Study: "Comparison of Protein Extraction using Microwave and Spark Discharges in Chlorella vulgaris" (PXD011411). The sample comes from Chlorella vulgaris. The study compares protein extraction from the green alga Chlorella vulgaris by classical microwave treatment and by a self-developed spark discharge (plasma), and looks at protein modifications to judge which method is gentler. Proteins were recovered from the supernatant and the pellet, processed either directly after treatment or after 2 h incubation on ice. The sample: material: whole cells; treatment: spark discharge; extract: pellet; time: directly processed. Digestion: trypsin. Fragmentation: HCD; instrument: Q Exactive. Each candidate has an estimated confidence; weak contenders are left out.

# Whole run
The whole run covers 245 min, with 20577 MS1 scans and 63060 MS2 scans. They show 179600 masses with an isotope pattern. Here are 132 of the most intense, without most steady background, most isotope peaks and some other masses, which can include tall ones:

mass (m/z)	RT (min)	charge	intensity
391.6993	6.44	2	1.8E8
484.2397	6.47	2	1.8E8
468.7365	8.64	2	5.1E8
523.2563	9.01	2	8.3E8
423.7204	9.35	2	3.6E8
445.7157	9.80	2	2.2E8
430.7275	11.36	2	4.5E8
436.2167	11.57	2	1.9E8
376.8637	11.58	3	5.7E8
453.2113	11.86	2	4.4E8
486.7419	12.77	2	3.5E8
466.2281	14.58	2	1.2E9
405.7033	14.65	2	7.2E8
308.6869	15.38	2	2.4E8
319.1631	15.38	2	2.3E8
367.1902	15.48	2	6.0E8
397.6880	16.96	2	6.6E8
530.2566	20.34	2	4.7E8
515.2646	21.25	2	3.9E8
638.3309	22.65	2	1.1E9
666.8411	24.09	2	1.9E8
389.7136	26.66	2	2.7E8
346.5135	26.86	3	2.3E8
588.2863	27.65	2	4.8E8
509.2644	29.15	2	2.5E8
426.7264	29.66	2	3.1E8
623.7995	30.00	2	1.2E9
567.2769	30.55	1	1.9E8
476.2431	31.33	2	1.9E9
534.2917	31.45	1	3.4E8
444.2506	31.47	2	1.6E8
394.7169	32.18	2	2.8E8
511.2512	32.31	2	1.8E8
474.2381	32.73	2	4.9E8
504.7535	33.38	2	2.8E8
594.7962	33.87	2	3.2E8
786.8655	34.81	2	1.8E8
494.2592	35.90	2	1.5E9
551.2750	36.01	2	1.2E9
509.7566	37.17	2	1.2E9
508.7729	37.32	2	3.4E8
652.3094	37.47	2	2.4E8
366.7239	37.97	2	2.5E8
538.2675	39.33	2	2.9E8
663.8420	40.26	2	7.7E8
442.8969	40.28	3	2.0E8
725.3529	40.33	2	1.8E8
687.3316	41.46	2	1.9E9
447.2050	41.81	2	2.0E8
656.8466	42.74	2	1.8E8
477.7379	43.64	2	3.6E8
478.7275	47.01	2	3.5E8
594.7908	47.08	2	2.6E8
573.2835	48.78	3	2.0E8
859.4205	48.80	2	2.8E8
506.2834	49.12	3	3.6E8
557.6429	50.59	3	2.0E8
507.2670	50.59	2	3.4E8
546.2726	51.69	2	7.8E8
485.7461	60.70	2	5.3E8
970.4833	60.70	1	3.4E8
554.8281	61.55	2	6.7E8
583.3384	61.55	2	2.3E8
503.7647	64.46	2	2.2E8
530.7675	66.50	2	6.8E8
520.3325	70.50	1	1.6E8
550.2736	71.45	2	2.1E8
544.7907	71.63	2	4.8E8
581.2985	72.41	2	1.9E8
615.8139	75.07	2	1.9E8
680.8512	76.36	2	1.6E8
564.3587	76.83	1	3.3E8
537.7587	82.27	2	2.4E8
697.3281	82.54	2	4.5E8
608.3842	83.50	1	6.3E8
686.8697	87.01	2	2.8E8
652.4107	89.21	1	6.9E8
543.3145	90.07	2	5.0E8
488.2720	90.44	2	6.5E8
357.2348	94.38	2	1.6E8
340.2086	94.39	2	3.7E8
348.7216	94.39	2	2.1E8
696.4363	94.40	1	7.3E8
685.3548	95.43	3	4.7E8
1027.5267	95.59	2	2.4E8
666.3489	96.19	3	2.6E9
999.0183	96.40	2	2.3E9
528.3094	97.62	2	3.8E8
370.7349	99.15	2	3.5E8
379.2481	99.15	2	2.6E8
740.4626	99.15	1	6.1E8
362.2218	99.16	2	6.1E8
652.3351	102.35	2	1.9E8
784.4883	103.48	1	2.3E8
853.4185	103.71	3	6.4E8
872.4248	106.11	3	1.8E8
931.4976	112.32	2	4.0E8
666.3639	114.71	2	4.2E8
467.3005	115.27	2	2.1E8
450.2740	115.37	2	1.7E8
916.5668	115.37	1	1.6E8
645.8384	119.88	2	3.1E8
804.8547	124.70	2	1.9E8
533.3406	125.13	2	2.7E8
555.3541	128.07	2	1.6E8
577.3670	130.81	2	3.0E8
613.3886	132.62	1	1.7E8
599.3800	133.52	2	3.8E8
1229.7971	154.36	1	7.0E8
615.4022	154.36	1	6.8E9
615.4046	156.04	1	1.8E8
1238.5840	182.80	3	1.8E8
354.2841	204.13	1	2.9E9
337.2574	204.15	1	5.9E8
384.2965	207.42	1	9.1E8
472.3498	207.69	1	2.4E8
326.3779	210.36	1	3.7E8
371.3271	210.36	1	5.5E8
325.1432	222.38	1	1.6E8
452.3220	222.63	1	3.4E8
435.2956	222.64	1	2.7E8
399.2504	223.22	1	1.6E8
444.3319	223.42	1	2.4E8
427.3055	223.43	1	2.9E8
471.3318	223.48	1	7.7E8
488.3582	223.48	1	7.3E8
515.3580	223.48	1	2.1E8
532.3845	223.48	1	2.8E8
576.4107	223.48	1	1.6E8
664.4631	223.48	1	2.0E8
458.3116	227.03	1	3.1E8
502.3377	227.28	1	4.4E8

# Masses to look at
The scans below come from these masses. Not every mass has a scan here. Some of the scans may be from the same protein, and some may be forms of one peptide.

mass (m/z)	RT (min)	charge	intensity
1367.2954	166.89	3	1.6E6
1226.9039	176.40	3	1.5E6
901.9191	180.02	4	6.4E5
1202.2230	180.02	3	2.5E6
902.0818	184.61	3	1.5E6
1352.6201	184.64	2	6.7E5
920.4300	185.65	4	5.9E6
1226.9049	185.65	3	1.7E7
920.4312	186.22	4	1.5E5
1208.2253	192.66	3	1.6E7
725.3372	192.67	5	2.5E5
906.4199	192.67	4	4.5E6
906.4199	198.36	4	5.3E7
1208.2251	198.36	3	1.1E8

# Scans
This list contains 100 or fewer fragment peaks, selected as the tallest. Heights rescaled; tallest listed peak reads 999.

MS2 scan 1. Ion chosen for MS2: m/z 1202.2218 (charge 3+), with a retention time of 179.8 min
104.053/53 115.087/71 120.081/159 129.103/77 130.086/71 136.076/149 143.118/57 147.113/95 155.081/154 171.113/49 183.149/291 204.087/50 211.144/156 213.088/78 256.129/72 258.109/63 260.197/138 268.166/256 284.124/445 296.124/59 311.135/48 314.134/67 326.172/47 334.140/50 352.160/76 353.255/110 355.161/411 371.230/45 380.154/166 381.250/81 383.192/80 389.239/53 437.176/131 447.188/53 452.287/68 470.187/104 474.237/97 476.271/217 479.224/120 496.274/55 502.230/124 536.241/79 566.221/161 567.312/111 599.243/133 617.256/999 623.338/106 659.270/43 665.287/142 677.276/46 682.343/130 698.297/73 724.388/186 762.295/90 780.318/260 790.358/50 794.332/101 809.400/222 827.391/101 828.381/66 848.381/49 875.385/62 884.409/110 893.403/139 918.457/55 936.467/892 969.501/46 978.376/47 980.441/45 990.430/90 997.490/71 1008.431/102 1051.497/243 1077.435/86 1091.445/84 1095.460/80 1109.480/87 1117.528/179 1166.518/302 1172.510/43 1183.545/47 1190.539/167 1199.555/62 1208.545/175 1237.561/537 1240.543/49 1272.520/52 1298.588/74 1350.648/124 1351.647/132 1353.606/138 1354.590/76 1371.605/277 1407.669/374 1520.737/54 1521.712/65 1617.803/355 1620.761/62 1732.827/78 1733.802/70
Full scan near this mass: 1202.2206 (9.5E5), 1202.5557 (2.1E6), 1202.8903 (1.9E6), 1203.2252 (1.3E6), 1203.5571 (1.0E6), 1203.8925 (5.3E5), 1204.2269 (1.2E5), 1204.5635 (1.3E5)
Assigned peaks: 120.08: imm. F; 129.10: y_1-H2O; 130.09: y_1-NH3; 136.08: imm. Y; 143.12: internal LG-CO; 147.11: y_1; 155.08: internal GP; 171.11: internal LG; 183.15: internal PL-CO; 211.14: internal PL; 213.09: internal DP; 258.11: internal AGE; 260.20: y_2; 268.17: internal PLG; 284.12: internal PGE; 296.12: internal PDT-H2O; 311.14: b_4; 314.13: internal PDT; 326.17: internal DPL; 334.14: internal AFD; 355.16: internal PAGE; 371.23: y_3-H2O; 381.25: internal PLGL; 383.19: internal DPLG; 389.24: y_3; 447.19: internal YPGE; 452.29: internal PLGLA; 470.19: internal PAGED; 476.27: y_4; 479.22: b_6; 502.23: internal PGEAF; 536.24: b_7; 567.31: internal PLGLAD; 617.26: internal PGEAFD; 623.34: y_5; 665.29: b_8; 677.28: internal PDTFSE; 724.39: y_6; 762.30: b_9-H2O; 780.32: b_9; 809.40: y_15^2+; 875.39: b_10-H2O; 893.40: b_10; 918.46: y_8-H2O; 936.47: y_8; 1008.43: b_11; 1051.50: y_9; 1077.44: b_12-H2O; 1095.46: b_12; 1117.53: y_21^2+; 1166.52: y_10; 1190.54: b_13-H2O; 1208.55: b_13; 1237.56: y_11; 1350.65: y_12; 1351.65: y_12 isotope; 1353.61: b_14-H2O; 1354.59: b_14-NH3; 1371.61: b_14; 1407.67: y_13; 1520.74: y_14; 1617.80: y_15; 1732.83: y_16
Peptide: VN(-nh3)GGPAGEDLDSLYPGEAFDPLGLADDPDTFSELK
Chance of being right: 70%
Other possibilities: another sequence or form (confidence 30%)

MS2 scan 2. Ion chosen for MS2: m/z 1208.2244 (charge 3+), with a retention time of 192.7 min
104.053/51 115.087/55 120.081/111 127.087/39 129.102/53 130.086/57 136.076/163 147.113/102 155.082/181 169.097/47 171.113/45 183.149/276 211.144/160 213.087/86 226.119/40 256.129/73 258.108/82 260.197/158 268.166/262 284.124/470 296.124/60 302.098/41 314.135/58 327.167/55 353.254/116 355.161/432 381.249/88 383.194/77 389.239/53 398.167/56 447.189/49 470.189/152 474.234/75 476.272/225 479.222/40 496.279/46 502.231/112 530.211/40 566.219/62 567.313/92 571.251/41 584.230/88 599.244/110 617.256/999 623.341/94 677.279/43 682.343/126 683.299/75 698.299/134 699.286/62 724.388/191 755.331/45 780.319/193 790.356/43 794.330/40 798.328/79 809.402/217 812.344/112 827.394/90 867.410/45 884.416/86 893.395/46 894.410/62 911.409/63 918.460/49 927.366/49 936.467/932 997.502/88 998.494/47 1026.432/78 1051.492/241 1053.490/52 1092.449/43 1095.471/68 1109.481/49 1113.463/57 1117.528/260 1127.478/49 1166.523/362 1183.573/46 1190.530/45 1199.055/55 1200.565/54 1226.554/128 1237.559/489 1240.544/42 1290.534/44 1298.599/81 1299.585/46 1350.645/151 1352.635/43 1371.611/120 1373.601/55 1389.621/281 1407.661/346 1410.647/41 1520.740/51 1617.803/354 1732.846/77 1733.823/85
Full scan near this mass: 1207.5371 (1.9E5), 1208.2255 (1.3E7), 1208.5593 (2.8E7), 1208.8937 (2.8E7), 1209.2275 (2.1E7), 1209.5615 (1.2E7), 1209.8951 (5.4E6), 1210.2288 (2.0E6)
Assigned peaks: 120.08: imm. F; 127.09: internal GP-CO; 129.10: y_1-H2O; 130.09: y_1-NH3; 136.08: imm. Y; 147.11: y_1; 155.08: internal GP; 169.10: internal PA; 171.11: internal LG; 183.15: internal PL-CO; 211.14: internal PL; 213.09: internal DP; 226.12: internal GPA; 258.11: internal AGE; 260.20: y_2; 268.17: internal PLG; 284.12: internal PGE; 296.12: internal PDT-H2O; 302.10: internal GED; 314.14: internal PDT; 355.16: internal PAGE; 381.25: internal PLGL; 383.19: internal DPLG; 389.24: y_3; 447.19: internal YPGE; 470.19: internal PAGED; 476.27: y_4; 479.22: b_6-H2O; 502.23: internal PGEAF; 567.31: internal PLGLAD; 617.26: internal PGEAFD; 623.34: y_5; 677.28: internal PDTFSE; 683.30: b_8; 724.39: y_6; 780.32: b_9-H2O; 798.33: b_9; 809.40: y_15^2+; 893.40: b_10-H2O; 911.41: b_10; 918.46: y_8-H2O; 936.47: y_8; 1026.43: b_11; 1051.49: y_9; 1113.46: b_12; 1117.53: y_21^2+; 1166.52: y_10; 1199.06: y_22^2+; 1226.55: b_13; 1237.56: y_11; 1350.65: y_12; 1371.61: b_14-H2O; 1389.62: b_14; 1407.66: y_13; 1520.74: y_14; 1617.80: y_15
Peptide: VN(deam)GGPAGEDLDSLYPGEAFDPLGLADDPDTFSELK
Chance of being right: 90%
Other possibilities: none close

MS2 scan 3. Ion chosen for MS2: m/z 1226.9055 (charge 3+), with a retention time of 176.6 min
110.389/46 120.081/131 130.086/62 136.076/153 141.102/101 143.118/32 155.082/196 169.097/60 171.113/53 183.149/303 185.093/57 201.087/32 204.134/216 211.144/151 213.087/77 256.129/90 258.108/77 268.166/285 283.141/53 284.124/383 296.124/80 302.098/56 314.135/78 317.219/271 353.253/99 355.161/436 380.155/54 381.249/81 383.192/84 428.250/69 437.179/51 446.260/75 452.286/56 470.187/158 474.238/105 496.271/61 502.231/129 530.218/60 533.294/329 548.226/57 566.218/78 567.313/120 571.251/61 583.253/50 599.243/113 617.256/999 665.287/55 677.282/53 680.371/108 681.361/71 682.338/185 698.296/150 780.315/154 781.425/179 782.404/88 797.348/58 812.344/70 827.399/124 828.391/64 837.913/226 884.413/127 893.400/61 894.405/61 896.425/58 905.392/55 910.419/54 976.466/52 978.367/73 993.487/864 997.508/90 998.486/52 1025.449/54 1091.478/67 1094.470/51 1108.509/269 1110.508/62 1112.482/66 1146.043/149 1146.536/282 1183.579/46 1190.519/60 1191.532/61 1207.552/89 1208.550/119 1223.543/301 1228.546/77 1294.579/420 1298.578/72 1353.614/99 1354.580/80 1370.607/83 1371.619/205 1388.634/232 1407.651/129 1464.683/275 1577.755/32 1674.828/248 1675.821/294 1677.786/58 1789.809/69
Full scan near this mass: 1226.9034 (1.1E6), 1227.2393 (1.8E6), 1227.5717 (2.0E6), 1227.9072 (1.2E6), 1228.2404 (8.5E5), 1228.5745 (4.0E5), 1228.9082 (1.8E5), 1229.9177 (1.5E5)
Assigned peaks: -
Peptide: no confident match

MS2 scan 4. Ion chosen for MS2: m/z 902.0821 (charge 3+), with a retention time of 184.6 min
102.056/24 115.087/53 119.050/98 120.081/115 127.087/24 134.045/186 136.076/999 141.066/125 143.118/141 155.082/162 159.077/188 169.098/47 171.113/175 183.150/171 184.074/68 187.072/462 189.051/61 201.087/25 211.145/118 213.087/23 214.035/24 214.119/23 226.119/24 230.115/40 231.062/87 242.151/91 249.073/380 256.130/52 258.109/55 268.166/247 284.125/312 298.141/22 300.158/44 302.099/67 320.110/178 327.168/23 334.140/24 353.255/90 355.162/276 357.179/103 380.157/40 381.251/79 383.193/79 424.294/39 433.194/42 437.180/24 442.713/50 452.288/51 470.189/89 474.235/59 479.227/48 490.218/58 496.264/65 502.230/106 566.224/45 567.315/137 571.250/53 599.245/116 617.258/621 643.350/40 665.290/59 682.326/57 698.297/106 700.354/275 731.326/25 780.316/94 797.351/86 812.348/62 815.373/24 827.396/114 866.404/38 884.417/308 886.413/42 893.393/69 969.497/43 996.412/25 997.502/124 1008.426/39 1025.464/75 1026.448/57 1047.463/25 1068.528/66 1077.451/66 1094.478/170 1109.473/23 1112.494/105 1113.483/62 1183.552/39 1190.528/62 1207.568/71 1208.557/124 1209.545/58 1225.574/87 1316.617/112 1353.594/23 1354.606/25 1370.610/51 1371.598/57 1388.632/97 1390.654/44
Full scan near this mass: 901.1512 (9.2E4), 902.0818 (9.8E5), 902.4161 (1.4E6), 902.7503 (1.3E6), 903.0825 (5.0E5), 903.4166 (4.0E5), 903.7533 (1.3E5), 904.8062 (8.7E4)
Assigned peaks: 102.06: imm. E; 120.08: imm. F; 134.05: y_1; 136.08: imm. Y; 214.12: b_2; 226.12: internal GPA; 231.06: y_2-H2O; 242.15: internal GLA; 249.07: y_2; 258.11: internal AGE; 268.17: internal PLG; 284.13: internal PGE; 300.16: internal LAD; 302.10: y_3-H2O; 320.11: y_3; 334.14: internal AFD; 355.16: internal PAGE; 357.18: internal GLAD; 381.25: internal PLGL; 383.19: internal DPLG; 433.19: y_4; 452.29: internal PLGLA; 470.19: internal PAGED; 479.23: b_6-NH3; 490.22: y_5; 502.23: internal PGEAF; 567.32: internal PLGLAD; 617.26: internal PGEAFD; 665.29: b_8-NH3; 682.33: b_8; 700.35: y_7; 780.32: b_9-NH3; 797.35: b_9; 815.37: y_8; 893.39: b_10-NH3; 1008.43: b_11-NH3; 1025.46: b_11; 1094.48: b_12-H2O; 1112.49: b_12; 1207.57: b_13-H2O; 1208.56: b_13-NH3; 1225.57: b_13; 1316.62: y_13; 1370.61: b_14-H2O; 1371.60: b_14-NH3; 1388.63: b_14
Peptide: VNGGPAGEDLDSLYPGEAFDPLGLADD
Chance of being right: 99%
Other possibilities: none close

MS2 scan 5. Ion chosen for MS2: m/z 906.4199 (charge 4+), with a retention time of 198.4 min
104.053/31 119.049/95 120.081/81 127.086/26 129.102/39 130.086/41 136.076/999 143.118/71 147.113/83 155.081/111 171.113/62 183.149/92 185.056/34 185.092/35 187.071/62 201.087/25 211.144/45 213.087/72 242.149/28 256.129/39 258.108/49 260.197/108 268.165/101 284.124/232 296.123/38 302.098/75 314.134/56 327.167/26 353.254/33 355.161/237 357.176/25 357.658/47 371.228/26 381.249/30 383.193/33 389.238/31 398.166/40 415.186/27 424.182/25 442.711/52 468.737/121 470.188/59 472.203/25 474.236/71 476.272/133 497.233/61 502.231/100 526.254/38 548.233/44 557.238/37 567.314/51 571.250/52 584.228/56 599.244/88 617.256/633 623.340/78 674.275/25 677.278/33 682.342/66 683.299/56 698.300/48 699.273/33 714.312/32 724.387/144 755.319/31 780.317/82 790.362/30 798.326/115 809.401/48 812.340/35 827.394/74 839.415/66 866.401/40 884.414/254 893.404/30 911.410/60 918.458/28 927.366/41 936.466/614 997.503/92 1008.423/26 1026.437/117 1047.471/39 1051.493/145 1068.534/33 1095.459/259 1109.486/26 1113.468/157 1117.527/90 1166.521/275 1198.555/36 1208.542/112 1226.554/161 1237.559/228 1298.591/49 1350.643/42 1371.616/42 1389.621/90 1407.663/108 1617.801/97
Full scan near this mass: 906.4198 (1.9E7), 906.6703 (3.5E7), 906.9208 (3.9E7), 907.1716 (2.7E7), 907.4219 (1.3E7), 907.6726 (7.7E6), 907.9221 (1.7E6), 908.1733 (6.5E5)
The same neutral mass as scan 2, at another charge, but 6 min later. Recurring here: scan 2's y_9, y_10, y_11, y_12, y_13, y_15, y_15^2+ and y_21^2+.
Assigned peaks: 120.08: imm. F; 127.09: internal GP-CO; 129.10: y_1-H2O; 130.09: y_1-NH3; 136.08: imm. Y; 143.12: internal LG-CO; 147.11: y_1; 155.08: internal GP; 171.11: internal LG; 183.15: internal PL-CO; 185.09: internal DP-CO; 187.07: internal GE; 201.09: internal EA; 211.14: internal PL; 213.09: internal DP; 242.15: internal GLA; 258.11: internal AGE; 260.20: y_2; 268.17: internal PLG; 284.12: internal PGE; 296.12: internal PDT-H2O; 302.10: internal GED; 314.13: internal PDT; 355.16: internal PAGE; 357.18: internal GLAD; 371.23: y_3-H2O; 381.25: internal PLGL; 383.19: internal DPLG; 389.24: y_3; 468.74: y_8^2+; 470.19: internal PAGED; 476.27: y_4; 497.23: b_6; 502.23: internal PGEAF; 526.25: y_9^2+; 548.23: internal PDTFS; 567.31: internal PLGLAD; 617.26: internal PGEAFD; 623.34: y_5; 677.28: internal PDTFSE; 683.30: b_8; 724.39: y_6; 780.32: b_9-H2O; 798.33: b_9; 809.40: y_15^2+; 839.42: y_7; 893.40: b_10-H2O; 911.41: b_10; 918.46: y_8-H2O; 936.47: y_8; 1008.42: b_11-H2O; 1026.44: b_11; 1051.49: y_9; 1095.46: b_12-H2O; 1113.47: b_12; 1117.53: y_21^2+; 1166.52: y_10; 1198.56: a_13; 1208.54: b_13-H2O; 1226.55: b_13; 1237.56: y_11; 1350.64: y_12; 1371.62: b_14-H2O; 1389.62: b_14; 1407.66: y_13; 1617.80: y_15
Peptide: VN(deam)GGPAGEDLDSLYPGEAFDPLGLADDPDTFSELK
Chance of being right: 95%
Other possibilities: none close

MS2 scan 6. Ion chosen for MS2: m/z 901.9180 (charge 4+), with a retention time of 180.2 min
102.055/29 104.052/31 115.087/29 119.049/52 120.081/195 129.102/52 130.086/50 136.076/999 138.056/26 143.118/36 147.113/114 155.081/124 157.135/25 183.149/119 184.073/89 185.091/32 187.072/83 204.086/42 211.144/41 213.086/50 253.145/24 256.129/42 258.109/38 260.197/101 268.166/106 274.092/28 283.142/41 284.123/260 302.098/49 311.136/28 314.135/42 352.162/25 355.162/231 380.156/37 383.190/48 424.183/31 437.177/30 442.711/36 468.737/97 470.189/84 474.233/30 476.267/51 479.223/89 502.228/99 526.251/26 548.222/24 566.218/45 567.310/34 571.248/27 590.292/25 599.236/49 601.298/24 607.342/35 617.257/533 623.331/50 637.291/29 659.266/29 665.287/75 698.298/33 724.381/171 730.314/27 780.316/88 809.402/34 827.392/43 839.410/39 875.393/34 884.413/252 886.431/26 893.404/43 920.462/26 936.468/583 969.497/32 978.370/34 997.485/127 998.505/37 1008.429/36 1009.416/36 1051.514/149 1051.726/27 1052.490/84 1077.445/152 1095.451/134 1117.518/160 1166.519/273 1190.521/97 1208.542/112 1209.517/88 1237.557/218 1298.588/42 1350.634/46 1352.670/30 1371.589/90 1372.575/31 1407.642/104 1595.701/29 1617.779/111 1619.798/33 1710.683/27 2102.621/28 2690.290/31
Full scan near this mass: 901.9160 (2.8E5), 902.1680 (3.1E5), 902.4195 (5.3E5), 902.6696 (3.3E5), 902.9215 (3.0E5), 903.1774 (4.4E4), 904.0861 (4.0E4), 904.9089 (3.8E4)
Relative to scan 5, this peptide measures about 18.01 Da lighter. The peaks in common include that scan's y_9^2+, y_10, y_11, y_12, y_13, y_15, y_15^2+ and y_21^2+. Moved by the same mass: that scan's b_6 to 479.22, b_8 to 665.29, b_9 to 780.32, b_10 to 893.40, b_11 to 1008.43.
Assigned peaks: 102.06: imm. E; 120.08: imm. F; 129.10: y_1-H2O; 130.09: y_1-NH3; 136.08: imm. Y; 147.11: y_1; 155.08: internal GP; 183.15: internal PL-CO; 185.09: internal DP-CO; 187.07: internal GE; 211.14: internal PL; 213.09: internal DP; 258.11: internal AGE; 260.20: y_2; 268.17: internal PLG; 284.12: internal PGE; 302.10: internal GED; 311.14: b_4; 314.14: internal PDT; 355.16: internal PAGE; 383.19: internal DPLG; 468.74: y_8^2+; 470.19: internal PAGED; 476.27: y_4; 479.22: b_6; 502.23: internal PGEAF; 526.25: y_9^2+; 567.31: internal PLGLAD; 617.26: internal PGEAFD; 623.33: y_5; 637.29: a_8; 665.29: b_8; 724.38: y_6; 780.32: b_9; 809.40: y_15^2+; 839.41: y_7; 875.39: b_10-H2O; 893.40: b_10; 936.47: y_8; 1008.43: b_11; 1051.51: y_9; 1077.45: b_12-H2O; 1095.45: b_12; 1117.52: y_21^2+; 1166.52: y_10; 1190.52: b_13-H2O; 1208.54: b_13; 1237.56: y_11; 1350.63: y_12; 1371.59: b_14; 1407.64: y_13; 1617.78: y_15
Peptide: VN(-nh3)GGPAGEDLDSLYPGEAFDPLGLADDPDTFSELK
Chance of being right: 70%
Other possibilities: another sequence or form (confidence 30%)

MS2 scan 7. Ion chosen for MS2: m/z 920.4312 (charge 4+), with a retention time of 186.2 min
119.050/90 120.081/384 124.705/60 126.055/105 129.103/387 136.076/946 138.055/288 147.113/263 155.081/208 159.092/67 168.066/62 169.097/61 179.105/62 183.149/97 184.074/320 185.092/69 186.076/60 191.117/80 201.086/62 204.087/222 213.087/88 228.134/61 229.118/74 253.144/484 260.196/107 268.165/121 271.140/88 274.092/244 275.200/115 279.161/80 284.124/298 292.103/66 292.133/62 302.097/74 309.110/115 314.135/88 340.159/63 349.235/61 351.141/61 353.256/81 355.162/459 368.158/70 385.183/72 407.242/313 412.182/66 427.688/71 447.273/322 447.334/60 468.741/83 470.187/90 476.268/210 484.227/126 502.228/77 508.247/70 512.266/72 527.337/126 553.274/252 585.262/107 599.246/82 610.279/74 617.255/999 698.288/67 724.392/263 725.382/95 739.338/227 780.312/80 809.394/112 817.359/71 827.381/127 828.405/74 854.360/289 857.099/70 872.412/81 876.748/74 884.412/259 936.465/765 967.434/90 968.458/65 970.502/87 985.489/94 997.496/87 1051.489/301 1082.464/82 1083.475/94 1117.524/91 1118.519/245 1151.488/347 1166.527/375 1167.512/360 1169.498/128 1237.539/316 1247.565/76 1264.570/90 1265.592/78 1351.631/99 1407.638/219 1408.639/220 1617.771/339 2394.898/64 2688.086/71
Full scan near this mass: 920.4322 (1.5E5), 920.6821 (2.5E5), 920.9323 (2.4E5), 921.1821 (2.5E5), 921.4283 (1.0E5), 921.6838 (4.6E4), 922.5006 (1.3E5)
Assigned peaks: 120.08: imm. F; 129.10: a_1; 136.08: imm. Y; 147.11: y_1; 155.08: internal GP; 169.10: internal PA; 185.09: internal DP-CO; 201.09: internal EA; 213.09: internal DP; 229.12: internal DL; 260.20: y_2; 268.17: internal PLG; 271.14: b_2; 284.12: internal PGE; 302.10: internal GED; 314.14: internal PDT; 355.16: internal PAGE; 368.16: b_4-NH3; 385.18: b_4; 468.74: y_8^2+; 470.19: internal PAGED; 476.27: y_4; 502.23: internal PGEAF; 553.27: b_6; 610.28: y_11-H2O^2+; 617.26: internal PGEAFD; 724.39: y_6; 739.34: b_8; 809.39: y_15^2+; 854.36: b_9; 936.47: y_8; 967.43: b_10; 1051.49: y_9; 1082.46: b_11; 1083.48: b_11 isotope; 1117.52: y_21^2+; 1151.49: b_12-H2O; 1166.53: y_10; 1169.50: b_12; 1237.54: y_11; 1264.57: b_13-H2O; 1407.64: y_13; 1408.64: y_13 isotope; 1617.77: y_15
Peptide: (cam)-VNGGPAGEDLDSLYPGEAFDPLGLADDPDTFSELK
Chance of being right: 50%
Other possibilities: another sequence or form (confidence 50%)

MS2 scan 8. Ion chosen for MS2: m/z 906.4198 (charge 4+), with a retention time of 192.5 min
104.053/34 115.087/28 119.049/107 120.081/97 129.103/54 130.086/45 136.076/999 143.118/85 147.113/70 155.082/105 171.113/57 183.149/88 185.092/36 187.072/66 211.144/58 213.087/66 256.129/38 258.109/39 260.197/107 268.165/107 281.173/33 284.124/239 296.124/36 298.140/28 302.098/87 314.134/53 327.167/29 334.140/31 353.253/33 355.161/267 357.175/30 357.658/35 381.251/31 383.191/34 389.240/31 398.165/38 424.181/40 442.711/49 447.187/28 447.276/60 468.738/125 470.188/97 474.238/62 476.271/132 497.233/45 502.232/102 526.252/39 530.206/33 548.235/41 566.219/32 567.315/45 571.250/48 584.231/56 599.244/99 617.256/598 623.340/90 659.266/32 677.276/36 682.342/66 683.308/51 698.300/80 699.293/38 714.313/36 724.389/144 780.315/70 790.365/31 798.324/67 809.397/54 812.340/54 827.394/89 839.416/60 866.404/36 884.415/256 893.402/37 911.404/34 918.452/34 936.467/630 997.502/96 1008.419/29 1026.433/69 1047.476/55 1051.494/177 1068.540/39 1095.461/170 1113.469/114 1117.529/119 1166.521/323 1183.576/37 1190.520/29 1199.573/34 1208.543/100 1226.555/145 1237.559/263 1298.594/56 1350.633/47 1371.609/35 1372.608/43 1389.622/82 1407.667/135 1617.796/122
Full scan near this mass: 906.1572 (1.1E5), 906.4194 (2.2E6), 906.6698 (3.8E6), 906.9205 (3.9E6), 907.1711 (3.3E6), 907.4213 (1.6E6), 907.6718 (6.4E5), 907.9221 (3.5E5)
Same precursor as scan 5, but 6 min earlier. Recurring here: scan 5's y_9^2+, y_10, y_11, y_12, y_13, y_15, y_15^2+ and y_21^2+.
Assigned peaks: 120.08: imm. F; 129.10: y_1-H2O; 130.09: y_1-NH3; 136.08: imm. Y; 143.12: internal LG-CO; 147.11: y_1; 155.08: internal GP; 171.11: internal LG; 183.15: internal PL-CO; 185.09: internal DP-CO; 187.07: internal GE; 211.14: internal PL; 213.09: internal DP; 258.11: internal AGE; 260.20: y_2; 268.17: internal PLG; 284.12: internal PGE; 296.12: internal PDT-H2O; 302.10: internal GED; 314.13: internal PDT; 334.14: internal AFD; 355.16: internal PAGE; 357.18: internal GLAD; 381.25: internal PLGL; 383.19: internal DPLG; 389.24: y_3; 447.19: internal YPGE; 468.74: y_8^2+; 470.19: internal PAGED; 476.27: y_4; 497.23: b_6; 502.23: internal PGEAF; 526.25: y_9^2+; 548.24: internal PDTFS; 567.32: internal PLGLAD; 617.26: internal PGEAFD; 623.34: y_5; 677.28: internal PDTFSE; 683.31: b_8; 724.39: y_6; 780.32: b_9-H2O; 798.32: b_9; 809.40: y_15^2+; 839.42: y_7; 893.40: b_10-H2O; 911.40: b_10; 918.45: y_8-H2O; 936.47: y_8; 1008.42: b_11-H2O; 1026.43: b_11; 1051.49: y_9; 1095.46: b_12-H2O; 1113.47: b_12; 1117.53: y_21^2+; 1166.52: y_10; 1208.54: b_13-H2O; 1226.56: b_13; 1237.56: y_11; 1350.63: y_12; 1371.61: b_14-H2O; 1372.61: b_14-H2O isotope; 1389.62: b_14; 1407.67: y_13; 1617.80: y_15
Peptide: VN(deam)GGPAGEDLDSLYPGEAFDPLGLADDPDTFSELK
Chance of being right: 95%
Other possibilities: none close

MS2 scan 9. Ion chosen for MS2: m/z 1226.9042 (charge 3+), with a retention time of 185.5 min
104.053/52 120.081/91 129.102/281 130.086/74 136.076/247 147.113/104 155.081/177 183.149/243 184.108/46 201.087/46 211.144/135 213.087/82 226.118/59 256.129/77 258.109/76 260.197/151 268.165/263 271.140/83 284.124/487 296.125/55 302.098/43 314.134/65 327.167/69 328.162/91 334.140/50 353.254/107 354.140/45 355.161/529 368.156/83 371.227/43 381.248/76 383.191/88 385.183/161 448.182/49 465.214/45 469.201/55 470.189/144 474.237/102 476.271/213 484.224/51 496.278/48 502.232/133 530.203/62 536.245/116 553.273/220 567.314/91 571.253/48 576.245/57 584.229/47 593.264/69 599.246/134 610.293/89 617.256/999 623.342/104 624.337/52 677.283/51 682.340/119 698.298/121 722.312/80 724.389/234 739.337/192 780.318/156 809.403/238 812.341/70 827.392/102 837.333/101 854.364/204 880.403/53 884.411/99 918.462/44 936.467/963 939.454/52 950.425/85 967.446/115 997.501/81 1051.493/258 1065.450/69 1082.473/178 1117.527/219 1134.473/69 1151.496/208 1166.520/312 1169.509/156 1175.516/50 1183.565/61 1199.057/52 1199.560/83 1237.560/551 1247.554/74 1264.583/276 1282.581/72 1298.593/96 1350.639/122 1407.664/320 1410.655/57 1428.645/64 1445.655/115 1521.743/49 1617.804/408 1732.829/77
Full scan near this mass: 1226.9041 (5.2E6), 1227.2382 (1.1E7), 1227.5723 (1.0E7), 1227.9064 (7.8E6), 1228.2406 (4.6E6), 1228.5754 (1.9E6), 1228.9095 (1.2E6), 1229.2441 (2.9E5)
Assigned peaks: 120.08: imm. F; 129.10: a_1; 130.09: y_1-NH3; 136.08: imm. Y; 147.11: y_1; 155.08: internal GP; 183.15: internal PL-CO; 201.09: internal EA; 211.14: internal PL; 213.09: internal DP; 226.12: internal GPA; 258.11: internal AGE; 260.20: y_2; 268.17: internal PLG; 271.14: b_2; 284.12: internal PGE; 296.13: internal PDT-H2O; 302.10: internal GED; 314.13: internal PDT; 328.16: b_3; 334.14: internal AFD; 355.16: internal PAGE; 368.16: b_4-NH3; 371.23: y_3-H2O; 381.25: internal PLGL; 383.19: internal DPLG; 385.18: b_4; 465.21: b_5-NH3; 470.19: internal PAGED; 476.27: y_4; 502.23: internal PGEAF; 536.25: b_6-NH3; 553.27: b_6; 567.31: internal PLGLAD; 593.26: b_7-NH3; 610.29: b_7; 617.26: internal PGEAFD; 623.34: y_5; 722.31: b_8-NH3; 724.39: y_6; 739.34: b_8; 809.40: y_15^2+; 837.33: b_9-NH3; 854.36: b_9; 918.46: y_8-H2O; 936.47: y_8; 939.45: a_10; 950.43: b_10-NH3; 967.45: b_10; 1051.49: y_9; 1065.45: b_11-NH3; 1082.47: b_11; 1117.53: y_21^2+; 1151.50: b_12-H2O; 1166.52: y_10; 1169.51: b_12; 1199.06: y_22^2+; 1199.56: y_22^2+ isotope; 1237.56: y_11; 1264.58: b_13-H2O; 1282.58: b_13; 1350.64: y_12; 1407.66: y_13; 1445.66: b_14; 1617.80: y_15; 1732.83: y_16
Peptide: (cam)-VNGGPAGEDLDSLYPGEAFDPLGLADDPDTFSELK
Chance of being right: 30%
Other possibilities: another sequence or form (confidence 70%)

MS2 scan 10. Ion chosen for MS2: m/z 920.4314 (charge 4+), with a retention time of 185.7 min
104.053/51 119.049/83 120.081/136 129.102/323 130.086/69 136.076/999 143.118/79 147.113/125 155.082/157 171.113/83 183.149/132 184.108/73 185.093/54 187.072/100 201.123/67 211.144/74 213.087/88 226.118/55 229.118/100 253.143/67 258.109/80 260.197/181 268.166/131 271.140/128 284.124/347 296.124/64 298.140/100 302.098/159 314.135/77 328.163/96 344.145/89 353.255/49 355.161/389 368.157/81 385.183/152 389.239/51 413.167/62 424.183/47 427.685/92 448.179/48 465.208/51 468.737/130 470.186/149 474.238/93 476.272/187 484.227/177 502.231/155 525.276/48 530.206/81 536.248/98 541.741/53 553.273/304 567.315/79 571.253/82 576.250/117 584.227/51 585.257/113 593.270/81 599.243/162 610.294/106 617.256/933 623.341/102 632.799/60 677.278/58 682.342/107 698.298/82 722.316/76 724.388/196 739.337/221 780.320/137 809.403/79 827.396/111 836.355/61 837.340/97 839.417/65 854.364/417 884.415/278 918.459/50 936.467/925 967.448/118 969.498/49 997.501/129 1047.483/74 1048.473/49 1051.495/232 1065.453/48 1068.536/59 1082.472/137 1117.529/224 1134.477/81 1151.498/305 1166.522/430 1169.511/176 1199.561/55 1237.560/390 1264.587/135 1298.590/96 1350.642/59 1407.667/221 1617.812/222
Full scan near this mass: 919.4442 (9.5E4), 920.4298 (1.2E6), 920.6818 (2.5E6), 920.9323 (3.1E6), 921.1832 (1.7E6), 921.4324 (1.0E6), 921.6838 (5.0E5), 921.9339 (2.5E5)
Assigned peaks: 120.08: imm. F; 129.10: a_1; 130.09: y_1-NH3; 136.08: imm. Y; 143.12: internal LG-CO; 147.11: y_1; 155.08: internal GP; 171.11: internal LG; 183.15: internal PL-CO; 185.09: internal DP-CO; 187.07: internal GE; 201.12: internal SL; 211.14: internal PL; 213.09: internal DP; 226.12: internal GPA; 229.12: internal DL; 258.11: internal AGE; 260.20: y_2; 268.17: internal PLG; 271.14: b_2; 284.12: internal PGE; 296.12: internal PDT-H2O; 302.10: internal GED; 314.14: internal PDT; 328.16: b_3; 344.15: internal DLD; 355.16: internal PAGE; 368.16: b_4-NH3; 385.18: b_4; 389.24: y_3; 465.21: b_5-NH3; 468.74: y_8^2+; 470.19: internal PAGED; 476.27: y_4; 502.23: internal PGEAF; 525.28: a_6; 536.25: b_6-NH3; 553.27: b_6; 567.32: internal PLGLAD; 593.27: b_7-NH3; 610.29: b_7; 617.26: internal PGEAFD; 623.34: y_5; 677.28: internal PDTFSE; 722.32: b_8-NH3; 724.39: y_6; 739.34: b_8; 809.40: y_15^2+; 836.36: b_9-H2O; 837.34: b_9-NH3; 839.42: y_7; 854.36: b_9; 918.46: y_8-H2O; 936.47: y_8; 967.45: b_10; 1051.50: y_9; 1065.45: b_11-NH3; 1082.47: b_11; 1117.53: y_21^2+; 1151.50: b_12-H2O; 1166.52: y_10; 1169.51: b_12; 1237.56: y_11; 1264.59: b_13-H2O; 1350.64: y_12; 1407.67: y_13; 1617.81: y_15
Peptide: (cam)-VNGGPAGEDLDSLYPGEAFDPLGLADDPDTFSELK
Chance of being right: 30%
Other possibilities: another sequence or form (confidence 70%)

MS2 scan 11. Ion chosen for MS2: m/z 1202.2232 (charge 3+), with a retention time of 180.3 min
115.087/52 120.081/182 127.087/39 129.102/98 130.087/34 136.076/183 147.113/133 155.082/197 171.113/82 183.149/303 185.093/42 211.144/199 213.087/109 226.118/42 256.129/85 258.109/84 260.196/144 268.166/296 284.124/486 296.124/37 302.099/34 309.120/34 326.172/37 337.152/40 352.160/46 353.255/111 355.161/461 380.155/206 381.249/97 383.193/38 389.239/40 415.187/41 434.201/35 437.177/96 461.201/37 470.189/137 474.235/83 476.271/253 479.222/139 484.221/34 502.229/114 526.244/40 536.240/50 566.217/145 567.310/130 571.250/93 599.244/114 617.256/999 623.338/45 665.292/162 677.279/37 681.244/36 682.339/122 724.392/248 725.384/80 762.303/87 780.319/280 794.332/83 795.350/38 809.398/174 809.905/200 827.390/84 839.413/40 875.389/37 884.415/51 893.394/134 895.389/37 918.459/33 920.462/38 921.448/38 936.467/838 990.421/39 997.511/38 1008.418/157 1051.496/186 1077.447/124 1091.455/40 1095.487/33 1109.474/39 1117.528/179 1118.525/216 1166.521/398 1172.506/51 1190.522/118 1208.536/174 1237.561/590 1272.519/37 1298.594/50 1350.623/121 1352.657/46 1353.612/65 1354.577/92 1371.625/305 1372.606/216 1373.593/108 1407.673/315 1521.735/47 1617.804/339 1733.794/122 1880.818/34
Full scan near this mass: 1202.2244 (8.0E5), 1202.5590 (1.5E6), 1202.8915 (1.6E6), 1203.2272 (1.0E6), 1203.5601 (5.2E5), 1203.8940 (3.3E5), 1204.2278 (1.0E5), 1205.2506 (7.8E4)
Against scan 8, this peptide measures about 18.00 Da lighter. The peaks in common include that scan's y_9^2+, y_10, y_11, y_12, y_13, y_15, y_15^2+ and y_21^2+. Moved by the same mass: scan 8's b_6 to 479.22, b_8 to 665.29, b_9 to 780.32, b_10 to 893.39, b_11 to 1008.42.
Assigned peaks: 120.08: imm. F; 127.09: internal GP-CO; 129.10: y_1-H2O; 130.09: y_1-NH3; 136.08: imm. Y; 147.11: y_1; 155.08: internal GP; 171.11: internal LG; 183.15: internal PL-CO; 185.09: internal DP-CO; 211.14: internal PL; 213.09: internal DP; 226.12: a_3; 258.11: internal AGE; 260.20: y_2; 268.17: internal PLG; 284.12: internal PGE; 302.10: internal GED; 309.12: internal N(-nh3)GGP; 326.17: internal DPL; 355.16: internal PAGE; 381.25: internal PLGL; 383.19: internal DPLG; 389.24: y_3; 461.20: internal PDTF; 470.19: internal PAGED; 476.27: y_4; 479.22: b_6; 502.23: internal PGEAF; 526.24: y_9^2+; 536.24: b_7; 567.31: internal PLGLAD; 617.26: internal PGEAFD; 623.34: y_5; 665.29: b_8; 677.28: internal PDTFSE; 724.39: y_6; 762.30: b_9-H2O; 780.32: b_9; 809.40: y_15^2+; 809.91: y_15^2+ isotope; 839.41: y_7; 875.39: b_10-H2O; 893.39: b_10; 918.46: y_8-H2O; 936.47: y_8; 990.42: b_11-H2O; 1008.42: b_11; 1051.50: y_9; 1077.45: b_12-H2O; 1117.53: y_21^2+; 1166.52: y_10; 1190.52: b_13-H2O; 1208.54: b_13; 1237.56: y_11; 1350.62: y_12; 1353.61: b_14-H2O; 1354.58: b_14-NH3; 1371.63: b_14; 1407.67: y_13; 1617.80: y_15
Peptide: VN(-nh3)GGPAGEDLDSLYPGEAFDPLGLADDPDTFSELK
Chance of being right: 65%
Other possibilities: another sequence or form (confidence 35%)

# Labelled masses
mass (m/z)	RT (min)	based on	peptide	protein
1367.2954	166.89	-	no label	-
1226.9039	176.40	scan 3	no label	-
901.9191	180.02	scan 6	VN(-nh3)GGPAGEDLDSLYPGEAFDPLGLADDPDTFSELK (uncertain)	Chlorophyll a-b binding protein, chloroplastic (A0A9D4Z099), if the peptide is right
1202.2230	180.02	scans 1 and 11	VN(-nh3)GGPAGEDLDSLYPGEAFDPLGLADDPDTFSELK (uncertain)	Chlorophyll a-b binding protein, chloroplastic (A0A9D4Z099), if the peptide is right
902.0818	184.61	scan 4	VNGGPAGEDLDSLYPGEAFDPLGLADD	Chlorophyll a-b binding protein, chloroplastic (A0A9D4Z099)
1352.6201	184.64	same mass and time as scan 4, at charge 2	VNGGPAGEDLDSLYPGEAFDPLGLADD	Chlorophyll a-b binding protein, chloroplastic (A0A9D4Z099)
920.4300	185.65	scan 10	(cam)-VNGGPAGEDLDSLYPGEAFDPLGLADDPDTFSELK (only a guess)	Chlorophyll a-b binding protein, chloroplastic (A0A9D4Z099), if the peptide is right
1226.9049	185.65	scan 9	(cam)-VNGGPAGEDLDSLYPGEAFDPLGLADDPDTFSELK (only a guess)	Chlorophyll a-b binding protein, chloroplastic (A0A9D4Z099), if the peptide is right
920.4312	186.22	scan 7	(cam)-VNGGPAGEDLDSLYPGEAFDPLGLADDPDTFSELK (only a guess)	Chlorophyll a-b binding protein, chloroplastic (A0A9D4Z099), if the peptide is right
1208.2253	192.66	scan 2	VN(deam)GGPAGEDLDSLYPGEAFDPLGLADDPDTFSELK	Chlorophyll a-b binding protein, chloroplastic (A0A9D4Z099)
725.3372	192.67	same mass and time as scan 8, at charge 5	VN(deam)GGPAGEDLDSLYPGEAFDPLGLADDPDTFSELK	Chlorophyll a-b binding protein, chloroplastic (A0A9D4Z099)
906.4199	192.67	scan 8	VN(deam)GGPAGEDLDSLYPGEAFDPLGLADDPDTFSELK	Chlorophyll a-b binding protein, chloroplastic (A0A9D4Z099)
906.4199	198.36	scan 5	VN(deam)GGPAGEDLDSLYPGEAFDPLGLADDPDTFSELK	Chlorophyll a-b binding protein, chloroplastic (A0A9D4Z099)
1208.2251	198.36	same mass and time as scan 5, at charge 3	VN(deam)GGPAGEDLDSLYPGEAFDPLGLADDPDTFSELK	Chlorophyll a-b binding protein, chloroplastic (A0A9D4Z099)

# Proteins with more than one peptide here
- Scans 2, 4, 5 and 8: 2 peptides of Chlorophyll a-b binding protein, chloroplastic (D9Q98_001761, A0A9D4Z099). These scans cover residues 157-191 of its 248 residues. Scans 1, 6, 7, 9, 10 and 11 may belong here too.